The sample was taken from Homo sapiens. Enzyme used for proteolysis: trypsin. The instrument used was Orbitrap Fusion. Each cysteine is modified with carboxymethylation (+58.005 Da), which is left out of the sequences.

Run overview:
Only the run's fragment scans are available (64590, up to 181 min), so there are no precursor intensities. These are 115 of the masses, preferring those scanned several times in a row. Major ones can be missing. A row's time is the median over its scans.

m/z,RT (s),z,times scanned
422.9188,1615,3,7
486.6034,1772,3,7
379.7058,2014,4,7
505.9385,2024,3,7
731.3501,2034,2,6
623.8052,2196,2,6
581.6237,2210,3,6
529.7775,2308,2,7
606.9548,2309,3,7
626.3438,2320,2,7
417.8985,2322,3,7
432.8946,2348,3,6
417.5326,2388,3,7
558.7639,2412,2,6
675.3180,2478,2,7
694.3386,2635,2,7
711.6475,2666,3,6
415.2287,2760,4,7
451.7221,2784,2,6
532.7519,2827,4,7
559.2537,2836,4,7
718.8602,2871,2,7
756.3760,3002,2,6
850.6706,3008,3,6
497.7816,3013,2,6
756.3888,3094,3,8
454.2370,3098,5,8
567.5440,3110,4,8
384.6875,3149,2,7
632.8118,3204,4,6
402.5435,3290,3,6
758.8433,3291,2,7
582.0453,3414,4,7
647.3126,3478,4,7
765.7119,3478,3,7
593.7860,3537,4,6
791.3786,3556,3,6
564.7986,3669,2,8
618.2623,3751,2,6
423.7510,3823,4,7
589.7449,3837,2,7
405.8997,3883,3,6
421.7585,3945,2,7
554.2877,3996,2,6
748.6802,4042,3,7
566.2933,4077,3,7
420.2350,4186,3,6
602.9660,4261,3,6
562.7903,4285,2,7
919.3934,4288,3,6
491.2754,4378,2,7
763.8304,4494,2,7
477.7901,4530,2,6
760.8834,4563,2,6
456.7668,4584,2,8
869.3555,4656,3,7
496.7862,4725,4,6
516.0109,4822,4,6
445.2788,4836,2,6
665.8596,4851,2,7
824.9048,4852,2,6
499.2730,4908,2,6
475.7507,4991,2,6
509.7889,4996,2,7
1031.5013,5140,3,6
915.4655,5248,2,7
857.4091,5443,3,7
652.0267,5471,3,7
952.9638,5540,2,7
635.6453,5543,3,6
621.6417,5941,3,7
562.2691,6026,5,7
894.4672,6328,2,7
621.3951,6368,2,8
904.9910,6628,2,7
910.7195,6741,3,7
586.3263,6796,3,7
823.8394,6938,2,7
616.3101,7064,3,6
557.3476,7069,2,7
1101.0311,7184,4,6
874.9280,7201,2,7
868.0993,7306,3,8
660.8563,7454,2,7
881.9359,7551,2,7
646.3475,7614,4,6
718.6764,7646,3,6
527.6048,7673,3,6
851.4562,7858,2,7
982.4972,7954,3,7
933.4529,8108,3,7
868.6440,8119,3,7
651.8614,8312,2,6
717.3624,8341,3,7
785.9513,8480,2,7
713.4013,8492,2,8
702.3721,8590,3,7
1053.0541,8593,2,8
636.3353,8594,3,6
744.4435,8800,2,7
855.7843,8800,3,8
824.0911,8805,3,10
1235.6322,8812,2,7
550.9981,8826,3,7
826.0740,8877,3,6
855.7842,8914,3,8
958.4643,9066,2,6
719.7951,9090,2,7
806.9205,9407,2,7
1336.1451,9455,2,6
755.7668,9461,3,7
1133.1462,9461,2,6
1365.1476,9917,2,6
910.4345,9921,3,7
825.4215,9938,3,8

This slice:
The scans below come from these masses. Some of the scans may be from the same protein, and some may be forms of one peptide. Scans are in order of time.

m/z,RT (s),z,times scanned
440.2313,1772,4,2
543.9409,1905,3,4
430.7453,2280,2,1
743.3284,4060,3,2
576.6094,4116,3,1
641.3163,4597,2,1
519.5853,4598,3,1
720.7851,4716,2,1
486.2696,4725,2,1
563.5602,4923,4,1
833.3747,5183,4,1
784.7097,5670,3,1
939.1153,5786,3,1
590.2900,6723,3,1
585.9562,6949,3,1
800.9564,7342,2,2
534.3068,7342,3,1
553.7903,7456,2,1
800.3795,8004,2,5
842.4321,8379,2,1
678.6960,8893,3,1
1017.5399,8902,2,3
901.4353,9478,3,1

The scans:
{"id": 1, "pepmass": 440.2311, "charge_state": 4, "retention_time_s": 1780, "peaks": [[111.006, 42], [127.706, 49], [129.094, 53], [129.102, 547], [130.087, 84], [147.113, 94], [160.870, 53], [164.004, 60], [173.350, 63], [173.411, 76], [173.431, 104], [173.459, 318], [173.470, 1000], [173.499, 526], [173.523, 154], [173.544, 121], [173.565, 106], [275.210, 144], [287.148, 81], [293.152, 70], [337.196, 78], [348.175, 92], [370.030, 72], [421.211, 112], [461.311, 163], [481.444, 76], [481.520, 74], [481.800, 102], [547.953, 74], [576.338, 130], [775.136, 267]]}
Assignments:
- 129.10: b2^2
- 130.09: y1-NH3
- 147.11: y1
- 275.21: y2
- 348.18: b6-NH3^2
- 421.21: b7^2
- 461.31: y4
- 576.34: y5
Possible sequences:
1) KKPNEDEVNQDSVKK, probable, 90%
Protein: Uncharacterized protein KIAA1143 (KIAA1143, Q96AT1)

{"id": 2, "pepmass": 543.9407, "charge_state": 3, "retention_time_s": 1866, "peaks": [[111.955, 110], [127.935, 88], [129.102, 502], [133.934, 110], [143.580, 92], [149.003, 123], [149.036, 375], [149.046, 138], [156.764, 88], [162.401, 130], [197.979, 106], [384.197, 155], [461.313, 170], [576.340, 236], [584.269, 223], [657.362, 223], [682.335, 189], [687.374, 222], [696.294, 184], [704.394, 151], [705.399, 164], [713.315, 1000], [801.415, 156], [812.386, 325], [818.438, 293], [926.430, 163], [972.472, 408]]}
Assignments:
- 129.10: y1-H2O
- 461.31: y4
- 576.34: y5
- 584.27: b5
- 687.37: y6-NH3
- 696.29: b6-NH3
- 704.39: y6
- 713.32: b6
- 801.42: y7-NH3
- 812.39: b7
- 818.44: y7
- 926.43: b8
Possible sequences:
1) KPNEDEVNQDSVKK, probable, 90%
Protein: Uncharacterized protein KIAA1143 (KIAA1143, Q96AT1)

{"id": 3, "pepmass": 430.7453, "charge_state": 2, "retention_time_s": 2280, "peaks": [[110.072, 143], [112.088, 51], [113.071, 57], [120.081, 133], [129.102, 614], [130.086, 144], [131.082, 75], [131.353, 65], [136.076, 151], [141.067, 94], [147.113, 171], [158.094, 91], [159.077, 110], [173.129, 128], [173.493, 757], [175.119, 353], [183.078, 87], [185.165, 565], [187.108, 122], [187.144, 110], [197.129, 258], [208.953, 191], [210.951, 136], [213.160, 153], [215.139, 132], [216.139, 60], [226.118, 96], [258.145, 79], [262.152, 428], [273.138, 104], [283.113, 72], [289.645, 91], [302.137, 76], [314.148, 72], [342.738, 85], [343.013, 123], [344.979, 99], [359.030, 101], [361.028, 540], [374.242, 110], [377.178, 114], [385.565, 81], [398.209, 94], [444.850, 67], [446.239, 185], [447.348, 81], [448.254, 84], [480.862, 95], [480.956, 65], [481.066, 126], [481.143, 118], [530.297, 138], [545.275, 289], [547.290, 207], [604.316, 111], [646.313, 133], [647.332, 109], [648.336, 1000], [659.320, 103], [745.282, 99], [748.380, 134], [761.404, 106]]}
Assignments:
- 112.09: immonium R-NH3
- 158.09: y1-NH3
- 175.12: y1
- 185.17: a2
- 213.16: b2
- 262.15: y2
- 446.24: y4
- 547.29: y5
- 648.34: y6
- 761.40: y7
Possible sequences:
1) VLTTSPSR, confident, 99%
Protein: Pleckstrin homology-like domain family B member 1 (PHLDB1, Q86UU1)

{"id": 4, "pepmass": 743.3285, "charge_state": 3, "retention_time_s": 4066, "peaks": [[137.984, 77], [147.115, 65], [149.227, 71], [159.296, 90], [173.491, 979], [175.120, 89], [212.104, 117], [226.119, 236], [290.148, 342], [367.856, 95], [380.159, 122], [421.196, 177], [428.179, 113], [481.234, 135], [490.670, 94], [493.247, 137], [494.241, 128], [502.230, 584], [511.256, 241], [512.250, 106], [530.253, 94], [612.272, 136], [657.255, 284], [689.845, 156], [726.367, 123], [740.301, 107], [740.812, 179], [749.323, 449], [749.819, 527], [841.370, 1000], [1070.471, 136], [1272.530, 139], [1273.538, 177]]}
Assignments:
- 175.12: y1
- 212.10: PN internal
- 226.12: PQ internal
- 290.15: y2
- 421.20: y7^2
- 428.18: PQSD internal
- 502.23: y4
- 612.27: y5-H2O
- 740.30: y14-H2O^2
- 740.81: y14-NH3^2
- 749.32: y14^2
- 749.82: y14^2 isotope
- 841.37: y7
- 1070.47: y10
- 1272.53: y12
- 1273.54: y12 isotope
Possible sequences:
1) GSTTSIPSPQSDGGDPNQPDDR, probable, 90%
Protein: Nucleotidyltransferase MB21D2 (MB21D2, Q8IYB1)

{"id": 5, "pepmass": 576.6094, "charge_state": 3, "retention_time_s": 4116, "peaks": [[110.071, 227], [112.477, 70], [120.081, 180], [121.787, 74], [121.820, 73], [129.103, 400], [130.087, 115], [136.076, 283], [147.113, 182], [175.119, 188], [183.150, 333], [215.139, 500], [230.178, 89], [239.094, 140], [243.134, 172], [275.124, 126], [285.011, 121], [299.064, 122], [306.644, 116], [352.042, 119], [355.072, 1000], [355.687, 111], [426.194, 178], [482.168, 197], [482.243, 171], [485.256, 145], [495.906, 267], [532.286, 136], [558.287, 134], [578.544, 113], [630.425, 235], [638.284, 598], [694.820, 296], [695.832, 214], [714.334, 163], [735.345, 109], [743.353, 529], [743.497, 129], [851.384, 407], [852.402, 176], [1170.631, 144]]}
Assignments:
- 110.07: immonium H
- 120.08: immonium F
- 136.08: immonium Y
- 175.12: y1
- 215.14: a2
- 243.13: b2
- 275.12: HH internal
- 426.19: y6^2
- 485.26: y3
- 495.91: y12^3
- 638.28: y10^2
- 694.82: y11^2
- 695.83: b12^2
- 714.33: y5
- 743.35: y12^2
- 851.38: y6
Possible sequences:
1) LEPLGETHHNDFYR, confident, 99%
Protein: ADP-ribosylation factor-like protein 13B (ARL13B, Q3SXY8)

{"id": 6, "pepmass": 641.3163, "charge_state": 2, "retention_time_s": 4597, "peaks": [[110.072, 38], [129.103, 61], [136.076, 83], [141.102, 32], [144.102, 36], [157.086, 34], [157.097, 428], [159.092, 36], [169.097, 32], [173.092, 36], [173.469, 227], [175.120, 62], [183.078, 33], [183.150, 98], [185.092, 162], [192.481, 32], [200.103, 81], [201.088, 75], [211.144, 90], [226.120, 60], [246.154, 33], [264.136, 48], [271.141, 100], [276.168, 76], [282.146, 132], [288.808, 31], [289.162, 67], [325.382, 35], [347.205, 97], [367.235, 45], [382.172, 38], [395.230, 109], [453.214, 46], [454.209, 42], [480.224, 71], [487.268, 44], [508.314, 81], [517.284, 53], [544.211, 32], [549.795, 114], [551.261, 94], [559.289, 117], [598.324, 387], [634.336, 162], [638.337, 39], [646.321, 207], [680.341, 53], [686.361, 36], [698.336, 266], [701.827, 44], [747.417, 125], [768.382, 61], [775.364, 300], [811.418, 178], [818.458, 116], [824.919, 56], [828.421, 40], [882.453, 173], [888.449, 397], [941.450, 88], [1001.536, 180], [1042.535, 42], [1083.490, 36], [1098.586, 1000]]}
Assignments:
- 173.09: a2
- 175.12: y1
- 183.08: b2-H2O
- 201.09: b2
- 246.15: y2
- 382.17: b4-H2O
- 453.21: b5-H2O
- 480.22: y4
- 551.26: y5
- 634.34: y6-CH4SO
- 698.34: y6
- 747.42: y7-CH4SO
- 811.42: y7
- 818.46: y8-CH4SO
- 882.45: y8
Possible sequences:
1) EAAQAIFASM[Oxidation]AR, confident, 99%
Protein: Vang-like protein 2 (VANGL2, Q9ULK5)
Likely co-fragmented peptide: SPPLLESPDATR (2+, m/z 641.84): b2 185.09, y2 276.17, b3 282.15, y3 347.21, b4 395.23, b5 508.31, y5 559.29, y6 646.32, y7 775.36, y8 888.45, y9 1001.54, y10 1098.59

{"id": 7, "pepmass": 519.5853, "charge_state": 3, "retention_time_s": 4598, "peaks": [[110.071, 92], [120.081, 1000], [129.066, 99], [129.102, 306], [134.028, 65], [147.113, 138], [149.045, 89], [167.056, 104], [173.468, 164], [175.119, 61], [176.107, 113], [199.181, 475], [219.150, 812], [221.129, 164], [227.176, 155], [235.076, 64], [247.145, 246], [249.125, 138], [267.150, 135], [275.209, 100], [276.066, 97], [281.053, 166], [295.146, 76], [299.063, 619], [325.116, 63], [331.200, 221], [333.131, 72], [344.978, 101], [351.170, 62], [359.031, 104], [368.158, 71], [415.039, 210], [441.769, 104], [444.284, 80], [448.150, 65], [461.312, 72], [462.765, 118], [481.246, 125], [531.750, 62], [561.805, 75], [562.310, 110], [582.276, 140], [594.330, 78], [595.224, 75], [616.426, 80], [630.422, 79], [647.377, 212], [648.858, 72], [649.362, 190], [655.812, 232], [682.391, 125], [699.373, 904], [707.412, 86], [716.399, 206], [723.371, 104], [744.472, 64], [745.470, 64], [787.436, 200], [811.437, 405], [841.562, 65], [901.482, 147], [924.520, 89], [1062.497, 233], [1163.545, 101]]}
Assignments: none
Possible sequences: unidentified

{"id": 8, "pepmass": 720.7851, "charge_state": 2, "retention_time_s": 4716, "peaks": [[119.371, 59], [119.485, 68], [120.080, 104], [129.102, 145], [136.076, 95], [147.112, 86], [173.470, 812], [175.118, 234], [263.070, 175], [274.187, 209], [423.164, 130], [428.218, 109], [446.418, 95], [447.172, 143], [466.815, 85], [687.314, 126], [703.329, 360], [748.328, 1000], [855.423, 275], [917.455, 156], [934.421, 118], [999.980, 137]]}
Assignments:
- 175.12: y1
- 263.07: b2
- 423.16: y3
- 748.33: y6
- 934.42: y8
Possible sequences:
1) DM[Oxidation]EDSVPLDCSR, probable, 90%
Protein: Vang-like protein 2 (VANGL2, Q9ULK5)

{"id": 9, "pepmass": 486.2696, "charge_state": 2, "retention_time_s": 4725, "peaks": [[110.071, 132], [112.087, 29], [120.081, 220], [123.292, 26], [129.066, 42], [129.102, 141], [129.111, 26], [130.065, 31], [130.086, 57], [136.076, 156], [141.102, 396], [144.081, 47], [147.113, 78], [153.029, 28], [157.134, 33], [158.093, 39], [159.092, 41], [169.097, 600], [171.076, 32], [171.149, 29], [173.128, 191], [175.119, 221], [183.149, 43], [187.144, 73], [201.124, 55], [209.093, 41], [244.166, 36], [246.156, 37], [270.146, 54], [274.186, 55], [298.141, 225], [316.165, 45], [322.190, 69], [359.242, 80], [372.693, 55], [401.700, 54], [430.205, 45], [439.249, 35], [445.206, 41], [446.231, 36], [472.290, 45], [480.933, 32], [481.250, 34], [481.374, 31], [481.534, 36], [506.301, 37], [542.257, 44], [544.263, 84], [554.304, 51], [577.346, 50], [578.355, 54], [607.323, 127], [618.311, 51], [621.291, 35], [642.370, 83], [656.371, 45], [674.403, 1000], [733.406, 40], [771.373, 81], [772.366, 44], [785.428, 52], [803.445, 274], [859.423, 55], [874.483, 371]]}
Assignments:
- 112.09: immonium R-NH3
- 120.08: immonium F
- 141.10: a2
- 158.09: y1-NH3
- 169.10: b2
- 175.12: y1
- 246.16: y2
- 270.15: a3
- 298.14: b3
- 316.17: PAF internal
- 359.24: y3
- 445.21: EPAF internal
- 506.30: y4
- 577.35: y5
- 674.40: y6
- 785.43: y7-H2O
- 803.45: y7
- 874.48: y8
Possible sequences:
1) PAEPAFLAR, confident, 99%
Protein: Uncharacterized protein KIAA1143 (KIAA1143, Q96AT1)

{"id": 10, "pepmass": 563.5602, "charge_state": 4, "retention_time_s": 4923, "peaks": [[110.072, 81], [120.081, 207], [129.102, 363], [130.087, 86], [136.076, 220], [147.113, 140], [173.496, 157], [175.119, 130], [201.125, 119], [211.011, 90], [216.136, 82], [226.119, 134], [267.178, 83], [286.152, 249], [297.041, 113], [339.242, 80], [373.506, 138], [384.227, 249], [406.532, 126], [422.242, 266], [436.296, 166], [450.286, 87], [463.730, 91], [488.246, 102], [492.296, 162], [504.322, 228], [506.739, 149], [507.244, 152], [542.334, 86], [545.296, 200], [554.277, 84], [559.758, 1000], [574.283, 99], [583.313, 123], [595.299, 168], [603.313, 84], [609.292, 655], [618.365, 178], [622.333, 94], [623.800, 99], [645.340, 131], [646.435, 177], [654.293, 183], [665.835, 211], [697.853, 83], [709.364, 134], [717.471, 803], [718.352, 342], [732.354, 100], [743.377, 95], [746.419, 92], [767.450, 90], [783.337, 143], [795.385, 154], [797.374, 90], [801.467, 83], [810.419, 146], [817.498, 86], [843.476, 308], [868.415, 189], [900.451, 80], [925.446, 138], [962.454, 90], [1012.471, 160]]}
Assignments:
- 110.07: immonium H
- 201.13: y2-H2O
- 267.18: b5^2
- 339.24: b3
- 436.30: b4
- 646.44: b6
- 717.47: b7
- 718.35: y13^2
Possible sequences:
1) KPLPPLAVPQRPNSDAHDVIS, probable, 90%
Protein: ADP-ribosylation factor-like protein 13B (ARL13B, Q3SXY8)

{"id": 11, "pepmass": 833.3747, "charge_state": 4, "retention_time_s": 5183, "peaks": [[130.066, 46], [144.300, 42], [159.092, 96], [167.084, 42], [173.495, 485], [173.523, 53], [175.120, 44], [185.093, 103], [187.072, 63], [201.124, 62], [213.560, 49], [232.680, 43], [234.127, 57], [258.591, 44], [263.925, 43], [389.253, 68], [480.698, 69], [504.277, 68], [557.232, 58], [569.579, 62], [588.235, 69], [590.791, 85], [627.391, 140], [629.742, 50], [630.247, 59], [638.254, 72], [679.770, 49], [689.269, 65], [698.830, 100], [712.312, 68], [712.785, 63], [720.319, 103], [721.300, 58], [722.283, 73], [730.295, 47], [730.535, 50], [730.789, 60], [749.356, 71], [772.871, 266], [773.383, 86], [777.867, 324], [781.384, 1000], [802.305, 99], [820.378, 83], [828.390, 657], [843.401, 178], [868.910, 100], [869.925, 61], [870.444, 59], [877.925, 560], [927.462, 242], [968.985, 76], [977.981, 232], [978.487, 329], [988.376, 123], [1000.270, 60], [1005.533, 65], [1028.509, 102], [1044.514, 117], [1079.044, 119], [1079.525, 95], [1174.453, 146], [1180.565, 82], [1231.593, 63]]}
Assignments:
- 159.09: immonium W
- 175.12: y1
- 187.07: GE internal
- 201.12: TV internal
- 389.25: y3
- 504.28: y4
- 590.79: y10^2
- 629.74: b11-NH3^2
- 630.25: b11-NH3^2 isotope
- 638.25: b11^2
- 679.77: b12-H2O^2
- 698.83: y12^2
- 730.30: b13-H2O^2
- 730.79: b13-NH3^2
- 749.36: y13^2
- 777.87: y14^2
- 802.31: b7
- 828.39: y15^2
- 843.40: y7
- 868.91: y16-H2O^2
- 877.93: y16^2
- 927.46: y17^2
- 968.99: y18-H2O^2
- 977.98: y18^2
- 978.49: y18^2 isotope
- 988.38: b8
- 1028.51: y19^2
- 1079.04: y20^2
- 1174.45: b10
- 1180.57: y10
Possible sequences:
1) GDERDDNWGETTTVVTGTSEHSISHDDLTR, confident, 99%
Protein: Vang-like protein 2 (VANGL2, Q9ULK5)

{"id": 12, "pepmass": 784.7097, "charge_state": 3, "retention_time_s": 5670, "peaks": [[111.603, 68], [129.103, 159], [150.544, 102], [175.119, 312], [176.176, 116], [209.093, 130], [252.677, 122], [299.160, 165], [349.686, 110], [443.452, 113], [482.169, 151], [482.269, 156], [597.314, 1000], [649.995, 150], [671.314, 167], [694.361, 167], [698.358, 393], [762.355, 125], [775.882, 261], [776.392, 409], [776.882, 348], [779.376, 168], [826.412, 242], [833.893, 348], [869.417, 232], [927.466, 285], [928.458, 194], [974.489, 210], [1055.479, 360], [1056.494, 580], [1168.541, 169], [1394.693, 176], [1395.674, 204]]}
Assignments:
- 175.12: y1
- 209.09: b2
- 299.16: y5^2
- 349.69: y6^2
- 597.31: y5
- 698.36: y6
- 779.38: b7-H2O
- 826.41: y7
- 833.89: y14-NH3^2
- 869.42: b15-H2O^2
- 927.47: y8
- 1055.48: b9
- 1056.49: y9
- 1168.54: b10
Possible sequences:
1) [Gln->pyro-Glu]-QPISCVKEEIQETQTPTHSR, probable, 90%
Protein: MKI67 FHA domain-interacting nucleolar phosphoprotein (NIFK, Q9BYG3)

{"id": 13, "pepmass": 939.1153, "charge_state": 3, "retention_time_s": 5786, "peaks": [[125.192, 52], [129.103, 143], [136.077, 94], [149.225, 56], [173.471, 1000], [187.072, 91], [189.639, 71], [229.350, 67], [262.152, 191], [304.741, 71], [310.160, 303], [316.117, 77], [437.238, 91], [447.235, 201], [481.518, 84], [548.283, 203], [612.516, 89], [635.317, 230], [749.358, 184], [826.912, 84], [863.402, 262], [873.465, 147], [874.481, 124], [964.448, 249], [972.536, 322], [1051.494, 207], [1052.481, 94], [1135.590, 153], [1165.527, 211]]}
Assignments:
- 136.08: immonium Y
- 187.07: GE internal
- 262.15: y2
- 316.12: GEE internal
- 437.24: b6^2
- 447.24: y4
- 548.28: y5
- 635.32: y6
- 749.36: y7
- 863.40: y8
- 873.47: b6
- 964.45: y9
- 972.54: b7
- 1051.49: y10
- 1135.59: b8
- 1165.53: y11
Possible sequences:
1) KVSGFK[Biotin]VYSLGEENSTNNSTGQSR, probable, 90%
Protein: Vang-like protein 2 (VANGL2, Q9ULK5)

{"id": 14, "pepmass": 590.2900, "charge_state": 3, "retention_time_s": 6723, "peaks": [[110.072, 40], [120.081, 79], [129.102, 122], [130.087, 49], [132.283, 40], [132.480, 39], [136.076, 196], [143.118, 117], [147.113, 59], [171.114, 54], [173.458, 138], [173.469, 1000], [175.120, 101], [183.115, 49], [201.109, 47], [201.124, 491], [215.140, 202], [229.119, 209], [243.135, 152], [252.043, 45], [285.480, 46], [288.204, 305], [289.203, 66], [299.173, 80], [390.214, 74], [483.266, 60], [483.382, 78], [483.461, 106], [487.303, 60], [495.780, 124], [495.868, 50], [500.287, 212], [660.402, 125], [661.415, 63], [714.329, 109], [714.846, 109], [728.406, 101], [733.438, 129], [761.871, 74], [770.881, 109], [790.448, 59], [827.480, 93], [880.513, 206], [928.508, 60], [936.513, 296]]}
Assignments:
- 110.07: immonium H
- 175.12: y1
- 201.12: a2
- 229.12: b2
- 288.20: y2
- 483.27: y4-NH3
- 500.29: y4
- 714.33: y12^2
- 728.41: y6
- 761.87: y13-H2O^2
- 770.88: y13^2
- 827.48: y7
- 928.51: y8
Possible sequences:
1) DLLSCNHTVLDPDLR, confident, 99%
Protein: Protein SDA1 homolog (SDAD1, Q9NVU7)

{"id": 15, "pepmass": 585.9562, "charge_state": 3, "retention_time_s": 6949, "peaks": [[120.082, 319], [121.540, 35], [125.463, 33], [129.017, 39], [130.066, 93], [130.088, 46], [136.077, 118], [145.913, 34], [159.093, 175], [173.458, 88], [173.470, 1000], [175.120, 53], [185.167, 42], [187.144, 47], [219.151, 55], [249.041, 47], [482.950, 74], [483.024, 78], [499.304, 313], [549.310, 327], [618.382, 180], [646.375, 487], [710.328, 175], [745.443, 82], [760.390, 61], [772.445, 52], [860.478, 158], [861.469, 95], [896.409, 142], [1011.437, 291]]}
Assignments:
- 120.08: immonium F
- 130.09: y1-NH3
- 159.09: immonium W
- 499.30: b4
- 549.31: y5
- 618.38: a5
- 646.38: b5
- 710.33: y6
- 745.44: b6
- 860.48: b7
- 896.41: y7
- 1011.44: y8
Possible sequences:
1) RTIQFVDWCPTGFK, probable, 90%
Protein: Tubulin alpha-1C chain (TUBA1C, Q9BQE3) (or a close relative)

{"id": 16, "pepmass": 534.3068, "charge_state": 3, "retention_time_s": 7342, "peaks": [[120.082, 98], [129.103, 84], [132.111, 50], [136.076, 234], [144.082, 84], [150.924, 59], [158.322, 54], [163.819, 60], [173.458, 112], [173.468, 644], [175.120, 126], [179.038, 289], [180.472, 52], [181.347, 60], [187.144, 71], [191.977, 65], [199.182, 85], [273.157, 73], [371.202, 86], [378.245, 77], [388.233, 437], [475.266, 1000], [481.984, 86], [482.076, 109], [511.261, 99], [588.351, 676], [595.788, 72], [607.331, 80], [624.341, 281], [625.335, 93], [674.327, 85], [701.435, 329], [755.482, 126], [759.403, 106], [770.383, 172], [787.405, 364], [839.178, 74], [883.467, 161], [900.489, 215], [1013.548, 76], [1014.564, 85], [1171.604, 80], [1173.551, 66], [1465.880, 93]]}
Assignments:
- 136.08: immonium Y
- 175.12: y1
- 388.23: y4
- 475.27: y5
- 588.35: y6
- 624.34: b6
- 701.44: y7
- 770.38: b7-NH3
- 787.41: b7
- 883.47: b8-NH3
- 900.49: b8
Possible sequences:
1) LPVANEYLLLSGGVR, confident, 99%
Protein: Nucleotidyltransferase MB21D2 (MB21D2, Q8IYB1)

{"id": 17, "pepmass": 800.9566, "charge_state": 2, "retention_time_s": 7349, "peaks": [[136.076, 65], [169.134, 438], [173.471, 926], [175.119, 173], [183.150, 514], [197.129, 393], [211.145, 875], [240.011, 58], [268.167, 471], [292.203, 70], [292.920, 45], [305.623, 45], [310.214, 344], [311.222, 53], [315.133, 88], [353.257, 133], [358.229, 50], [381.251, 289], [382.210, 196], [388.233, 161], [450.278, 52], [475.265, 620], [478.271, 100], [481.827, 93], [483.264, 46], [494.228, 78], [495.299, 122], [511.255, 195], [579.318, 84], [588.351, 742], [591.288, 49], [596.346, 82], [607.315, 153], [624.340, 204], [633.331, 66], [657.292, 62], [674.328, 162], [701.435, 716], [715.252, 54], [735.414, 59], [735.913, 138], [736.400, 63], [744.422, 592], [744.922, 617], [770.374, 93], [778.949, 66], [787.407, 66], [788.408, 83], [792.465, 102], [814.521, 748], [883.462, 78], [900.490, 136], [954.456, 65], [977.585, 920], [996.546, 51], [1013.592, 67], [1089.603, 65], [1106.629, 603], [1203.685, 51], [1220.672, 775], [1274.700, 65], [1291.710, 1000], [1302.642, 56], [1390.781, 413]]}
The same neutral mass as scan 16, in a different charge state and at about the same time. Shared peaks include that scan's b6, b7, b8, y1, y4, y5, y6 and y7.
Assignments:
- 136.08: immonium Y
- 169.13: PV-CO internal
- 175.12: y1
- 183.15: a2
- 197.13: PV internal
- 211.15: b2
- 268.17: PVA internal
- 292.20: b3-H2O
- 310.21: b3
- 315.13: ANE internal
- 353.26: a4
- 381.25: b4
- 382.21: PVAN internal
- 388.23: y4
- 475.27: y5
- 478.27: b5-NH3
- 495.30: b5
- 511.26: PVANE internal
- 588.35: y6
- 596.35: a6
- 607.32: b6-NH3
- 624.34: b6
- 701.44: y7
- 735.41: y14-H2O^2
- 735.91: y14-NH3^2
- 744.42: y14^2
- 744.92: y14^2 isotope
- 770.37: b7-NH3
- 787.41: b7
- 814.52: y8
- 883.46: b8-NH3
- 900.49: b8
- 977.59: y9
- 996.55: b9-NH3
- 1089.60: y10-NH3
- 1106.63: y10
- 1220.67: y11
- 1291.71: y12
- 1390.78: y13
Possible sequences:
1) LPVANEYLLLSGGVR, confident, 99%
Protein: Nucleotidyltransferase MB21D2 (MB21D2, Q8IYB1)

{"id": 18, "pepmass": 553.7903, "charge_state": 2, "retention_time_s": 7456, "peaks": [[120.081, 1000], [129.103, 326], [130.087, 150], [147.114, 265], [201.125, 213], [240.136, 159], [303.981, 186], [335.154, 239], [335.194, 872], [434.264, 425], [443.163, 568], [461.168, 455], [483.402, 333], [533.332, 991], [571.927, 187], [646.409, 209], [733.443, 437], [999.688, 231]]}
Assignments:
- 120.08: immonium F
- 129.10: y1-H2O
- 130.09: y1-NH3
- 147.11: y1
- 201.13: SL internal
- 335.19: y3
- 434.26: y4
- 443.16: b4-H2O
- 461.17: b4
- 533.33: y5
- 646.41: y6
- 733.44: y7
Possible sequences:
1) [Gln->pyro-Glu]-QDFSLVVSTK, confident, 99%
Protein: Vang-like protein 2 (VANGL2, Q9ULK5)

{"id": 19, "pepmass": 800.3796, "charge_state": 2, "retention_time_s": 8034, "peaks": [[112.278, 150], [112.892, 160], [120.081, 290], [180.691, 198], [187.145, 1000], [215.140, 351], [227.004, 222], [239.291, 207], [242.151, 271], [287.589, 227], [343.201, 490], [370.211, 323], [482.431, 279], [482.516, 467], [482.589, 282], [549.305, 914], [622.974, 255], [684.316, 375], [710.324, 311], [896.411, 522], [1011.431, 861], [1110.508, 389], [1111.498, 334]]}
Relative to scan 15, the neutral mass is about 156.10 Da lighter. Recurring here: that scan's y5, y6, y7 and y8. Shifted by that mass: that scan's b4 to 343.20 (b3 here).
Assignments:
- 120.08: immonium F
- 187.15: a2
- 215.14: b2
- 242.15: IQ internal
- 343.20: b3
- 549.31: y5
- 684.32: y11-H2O^2
- 710.32: y6
- 896.41: y7
- 1011.43: y8
- 1110.51: y9
Possible sequences:
1) TIQFVDWCPTGFK, confident, 99%
Protein: Tubulin alpha-1C chain (TUBA1C, Q9BQE3) (or a close relative)

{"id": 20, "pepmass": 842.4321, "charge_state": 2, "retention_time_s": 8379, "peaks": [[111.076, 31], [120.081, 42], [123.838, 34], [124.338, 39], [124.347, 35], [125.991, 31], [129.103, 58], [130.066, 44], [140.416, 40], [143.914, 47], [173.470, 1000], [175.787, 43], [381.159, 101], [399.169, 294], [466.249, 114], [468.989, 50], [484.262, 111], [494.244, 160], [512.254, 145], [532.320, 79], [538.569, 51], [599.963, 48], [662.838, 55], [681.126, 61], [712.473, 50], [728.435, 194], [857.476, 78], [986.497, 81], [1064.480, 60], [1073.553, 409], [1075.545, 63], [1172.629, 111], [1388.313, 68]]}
Assignments:
- 129.10: y1-H2O
- 381.16: b3-H2O
- 399.17: b3
- 484.26: a4
- 494.24: b4-H2O
- 512.25: b4
- 532.32: y5
- 728.44: y7
- 857.48: y8
- 1073.55: y10
- 1172.63: y11
Possible sequences:
1) [Gln->pyro-Glu]-QWTLVSEEPVTNGLK, confident, 99%
Protein: Vang-like protein 2 (VANGL2, Q9ULK5)

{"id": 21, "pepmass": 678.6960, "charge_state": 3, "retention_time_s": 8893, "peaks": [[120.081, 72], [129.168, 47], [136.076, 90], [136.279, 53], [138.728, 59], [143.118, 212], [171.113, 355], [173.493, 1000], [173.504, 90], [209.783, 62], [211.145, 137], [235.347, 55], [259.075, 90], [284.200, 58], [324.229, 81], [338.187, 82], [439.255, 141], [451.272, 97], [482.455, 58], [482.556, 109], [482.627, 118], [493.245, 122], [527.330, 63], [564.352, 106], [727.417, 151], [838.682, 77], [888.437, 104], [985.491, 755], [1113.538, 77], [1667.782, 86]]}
Assignments:
- 136.08: immonium Y
- 143.12: a2
- 171.11: b2
- 211.15: LP internal
- 259.08: PC internal
- 284.20: b3
- 324.23: LPL internal
- 338.19: y2
- 439.26: PLLD internal
- 451.27: y3
- 493.25: y7^2
- 564.35: y4
- 727.42: y5
- 888.44: y6
- 985.49: y7
- 1113.54: y8
Possible sequences:
1) AVLPLLDAQQPCYLLYR, confident, 99%
Protein: Twinfilin-2 (TWF2, Q6IBS0)

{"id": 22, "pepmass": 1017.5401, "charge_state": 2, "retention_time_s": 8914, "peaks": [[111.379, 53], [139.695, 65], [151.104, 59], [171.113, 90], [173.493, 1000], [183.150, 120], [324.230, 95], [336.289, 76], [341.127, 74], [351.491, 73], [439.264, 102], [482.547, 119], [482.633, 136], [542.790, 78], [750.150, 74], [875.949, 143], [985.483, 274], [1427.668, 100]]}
Assignments:
- 171.11: b2
- 324.23: LPL internal
- 875.95: y14^2
- 985.48: y7
- 1427.67: y11
Possible sequences:
1) AVLPLLDAQQPCYLLYR, probable, 90%
Protein: Twinfilin-2 (TWF2, Q6IBS0)

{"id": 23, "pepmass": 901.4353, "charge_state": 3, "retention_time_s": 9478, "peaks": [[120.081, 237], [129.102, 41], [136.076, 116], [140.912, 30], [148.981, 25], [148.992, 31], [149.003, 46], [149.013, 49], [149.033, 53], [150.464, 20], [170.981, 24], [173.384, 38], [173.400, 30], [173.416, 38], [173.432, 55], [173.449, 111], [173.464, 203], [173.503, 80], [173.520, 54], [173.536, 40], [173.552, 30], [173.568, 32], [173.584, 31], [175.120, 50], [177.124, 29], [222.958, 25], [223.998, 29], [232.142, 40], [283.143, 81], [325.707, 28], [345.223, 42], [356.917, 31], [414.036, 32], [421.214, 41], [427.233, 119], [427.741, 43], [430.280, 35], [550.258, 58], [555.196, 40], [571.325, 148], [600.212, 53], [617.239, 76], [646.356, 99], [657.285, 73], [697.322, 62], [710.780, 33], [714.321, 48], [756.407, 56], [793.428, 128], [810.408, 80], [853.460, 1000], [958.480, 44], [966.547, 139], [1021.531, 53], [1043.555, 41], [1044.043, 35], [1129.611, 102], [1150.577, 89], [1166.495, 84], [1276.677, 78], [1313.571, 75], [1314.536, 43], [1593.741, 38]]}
Assignments:
- 120.08: immonium F
- 136.08: immonium Y
- 175.12: y1
- 283.14: PGQ internal
- 345.22: y3
- 421.21: PPPE internal
- 427.23: y8^2
- 550.26: PPPEE internal
- 571.33: y5
- 600.21: b6-NH3
- 617.24: b6
- 697.32: PPPEEF internal
- 756.41: y7
- 853.46: y8
- 966.55: y9
- 1043.56: y18^2
- 1129.61: y10
- 1166.50: b11
- 1276.68: y11
- 1313.57: b12
Possible sequences:
1) CLGNGNPPPEEFLFYLPGQPEGIR, probable, 90%
Protein: CD166 antigen (ALCAM, Q13740)

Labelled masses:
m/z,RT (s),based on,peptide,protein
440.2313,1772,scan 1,KKPNEDEVNQDSVKK,KIAA1143
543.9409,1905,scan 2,KPNEDEVNQDSVKK,KIAA1143
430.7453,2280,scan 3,VLTTSPSR,PHLDB1
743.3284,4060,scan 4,GSTTSIPSPQSDGGDPNQPDDR,MB21D2
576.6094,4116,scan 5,LEPLGETHHNDFYR,ARL13B
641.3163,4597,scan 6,EAAQAIFASM[Oxidation]AR,VANGL2
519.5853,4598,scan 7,no label,-
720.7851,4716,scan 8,DM[Oxidation]EDSVPLDCSR,VANGL2
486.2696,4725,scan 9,PAEPAFLAR,KIAA1143
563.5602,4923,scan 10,KPLPPLAVPQRPNSDAHDVIS,ARL13B
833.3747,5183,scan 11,GDERDDNWGETTTVVTGTSEHSISHDDLTR,VANGL2
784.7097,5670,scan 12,[Gln->pyro-Glu]-QPISCVKEEIQETQTPTHSR,NIFK
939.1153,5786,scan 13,KVSGFK[Biotin]VYSLGEENSTNNSTGQSR,VANGL2
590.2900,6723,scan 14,DLLSCNHTVLDPDLR,SDAD1
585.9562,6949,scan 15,RTIQFVDWCPTGFK,TUBA1C (or a close relative)
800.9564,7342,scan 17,LPVANEYLLLSGGVR,MB21D2
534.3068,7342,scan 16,LPVANEYLLLSGGVR,MB21D2
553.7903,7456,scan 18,[Gln->pyro-Glu]-QDFSLVVSTK,VANGL2
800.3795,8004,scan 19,TIQFVDWCPTGFK,TUBA1C (or a close relative)
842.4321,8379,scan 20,[Gln->pyro-Glu]-QWTLVSEEPVTNGLK,VANGL2
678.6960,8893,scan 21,AVLPLLDAQQPCYLLYR,TWF2
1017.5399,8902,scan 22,AVLPLLDAQQPCYLLYR,TWF2
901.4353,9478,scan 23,CLGNGNPPPEEFLFYLPGQPEGIR,ALCAM

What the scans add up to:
- Scans 1, 2 and 9: 3 peptides of Uncharacterized protein KIAA1143 (KIAA1143, Q96AT1). These scans cover residues 12-20 and 119-133 of its 154 residues.
- Scans 4, 16 and 17: 2 peptides of Nucleotidyltransferase MB21D2 (MB21D2, Q8IYB1). These scans cover residues 80-94 and 432-453 of its 491 residues.
- Scans 5 and 10: 2 peptides of ADP-ribosylation factor-like protein 13B (ARL13B, Q3SXY8). These scans cover residues 394-428 of its 428 residues.
- Scans 6, 8, 11, 13, 18 and 20: 6 peptides of Vang-like protein 2 (VANGL2, Q9ULK5). These scans cover residues 61-90, 94-105, 301-324, 389-400, 459-473 and 483-492 of its 521 residues.
- Scans 15 and 19: 2 peptides of Tubulin alpha-1C chain (TUBA1C, Q9BQE3). These scans cover residues 339-352 of its 449 residues. Each could also come from a close relative.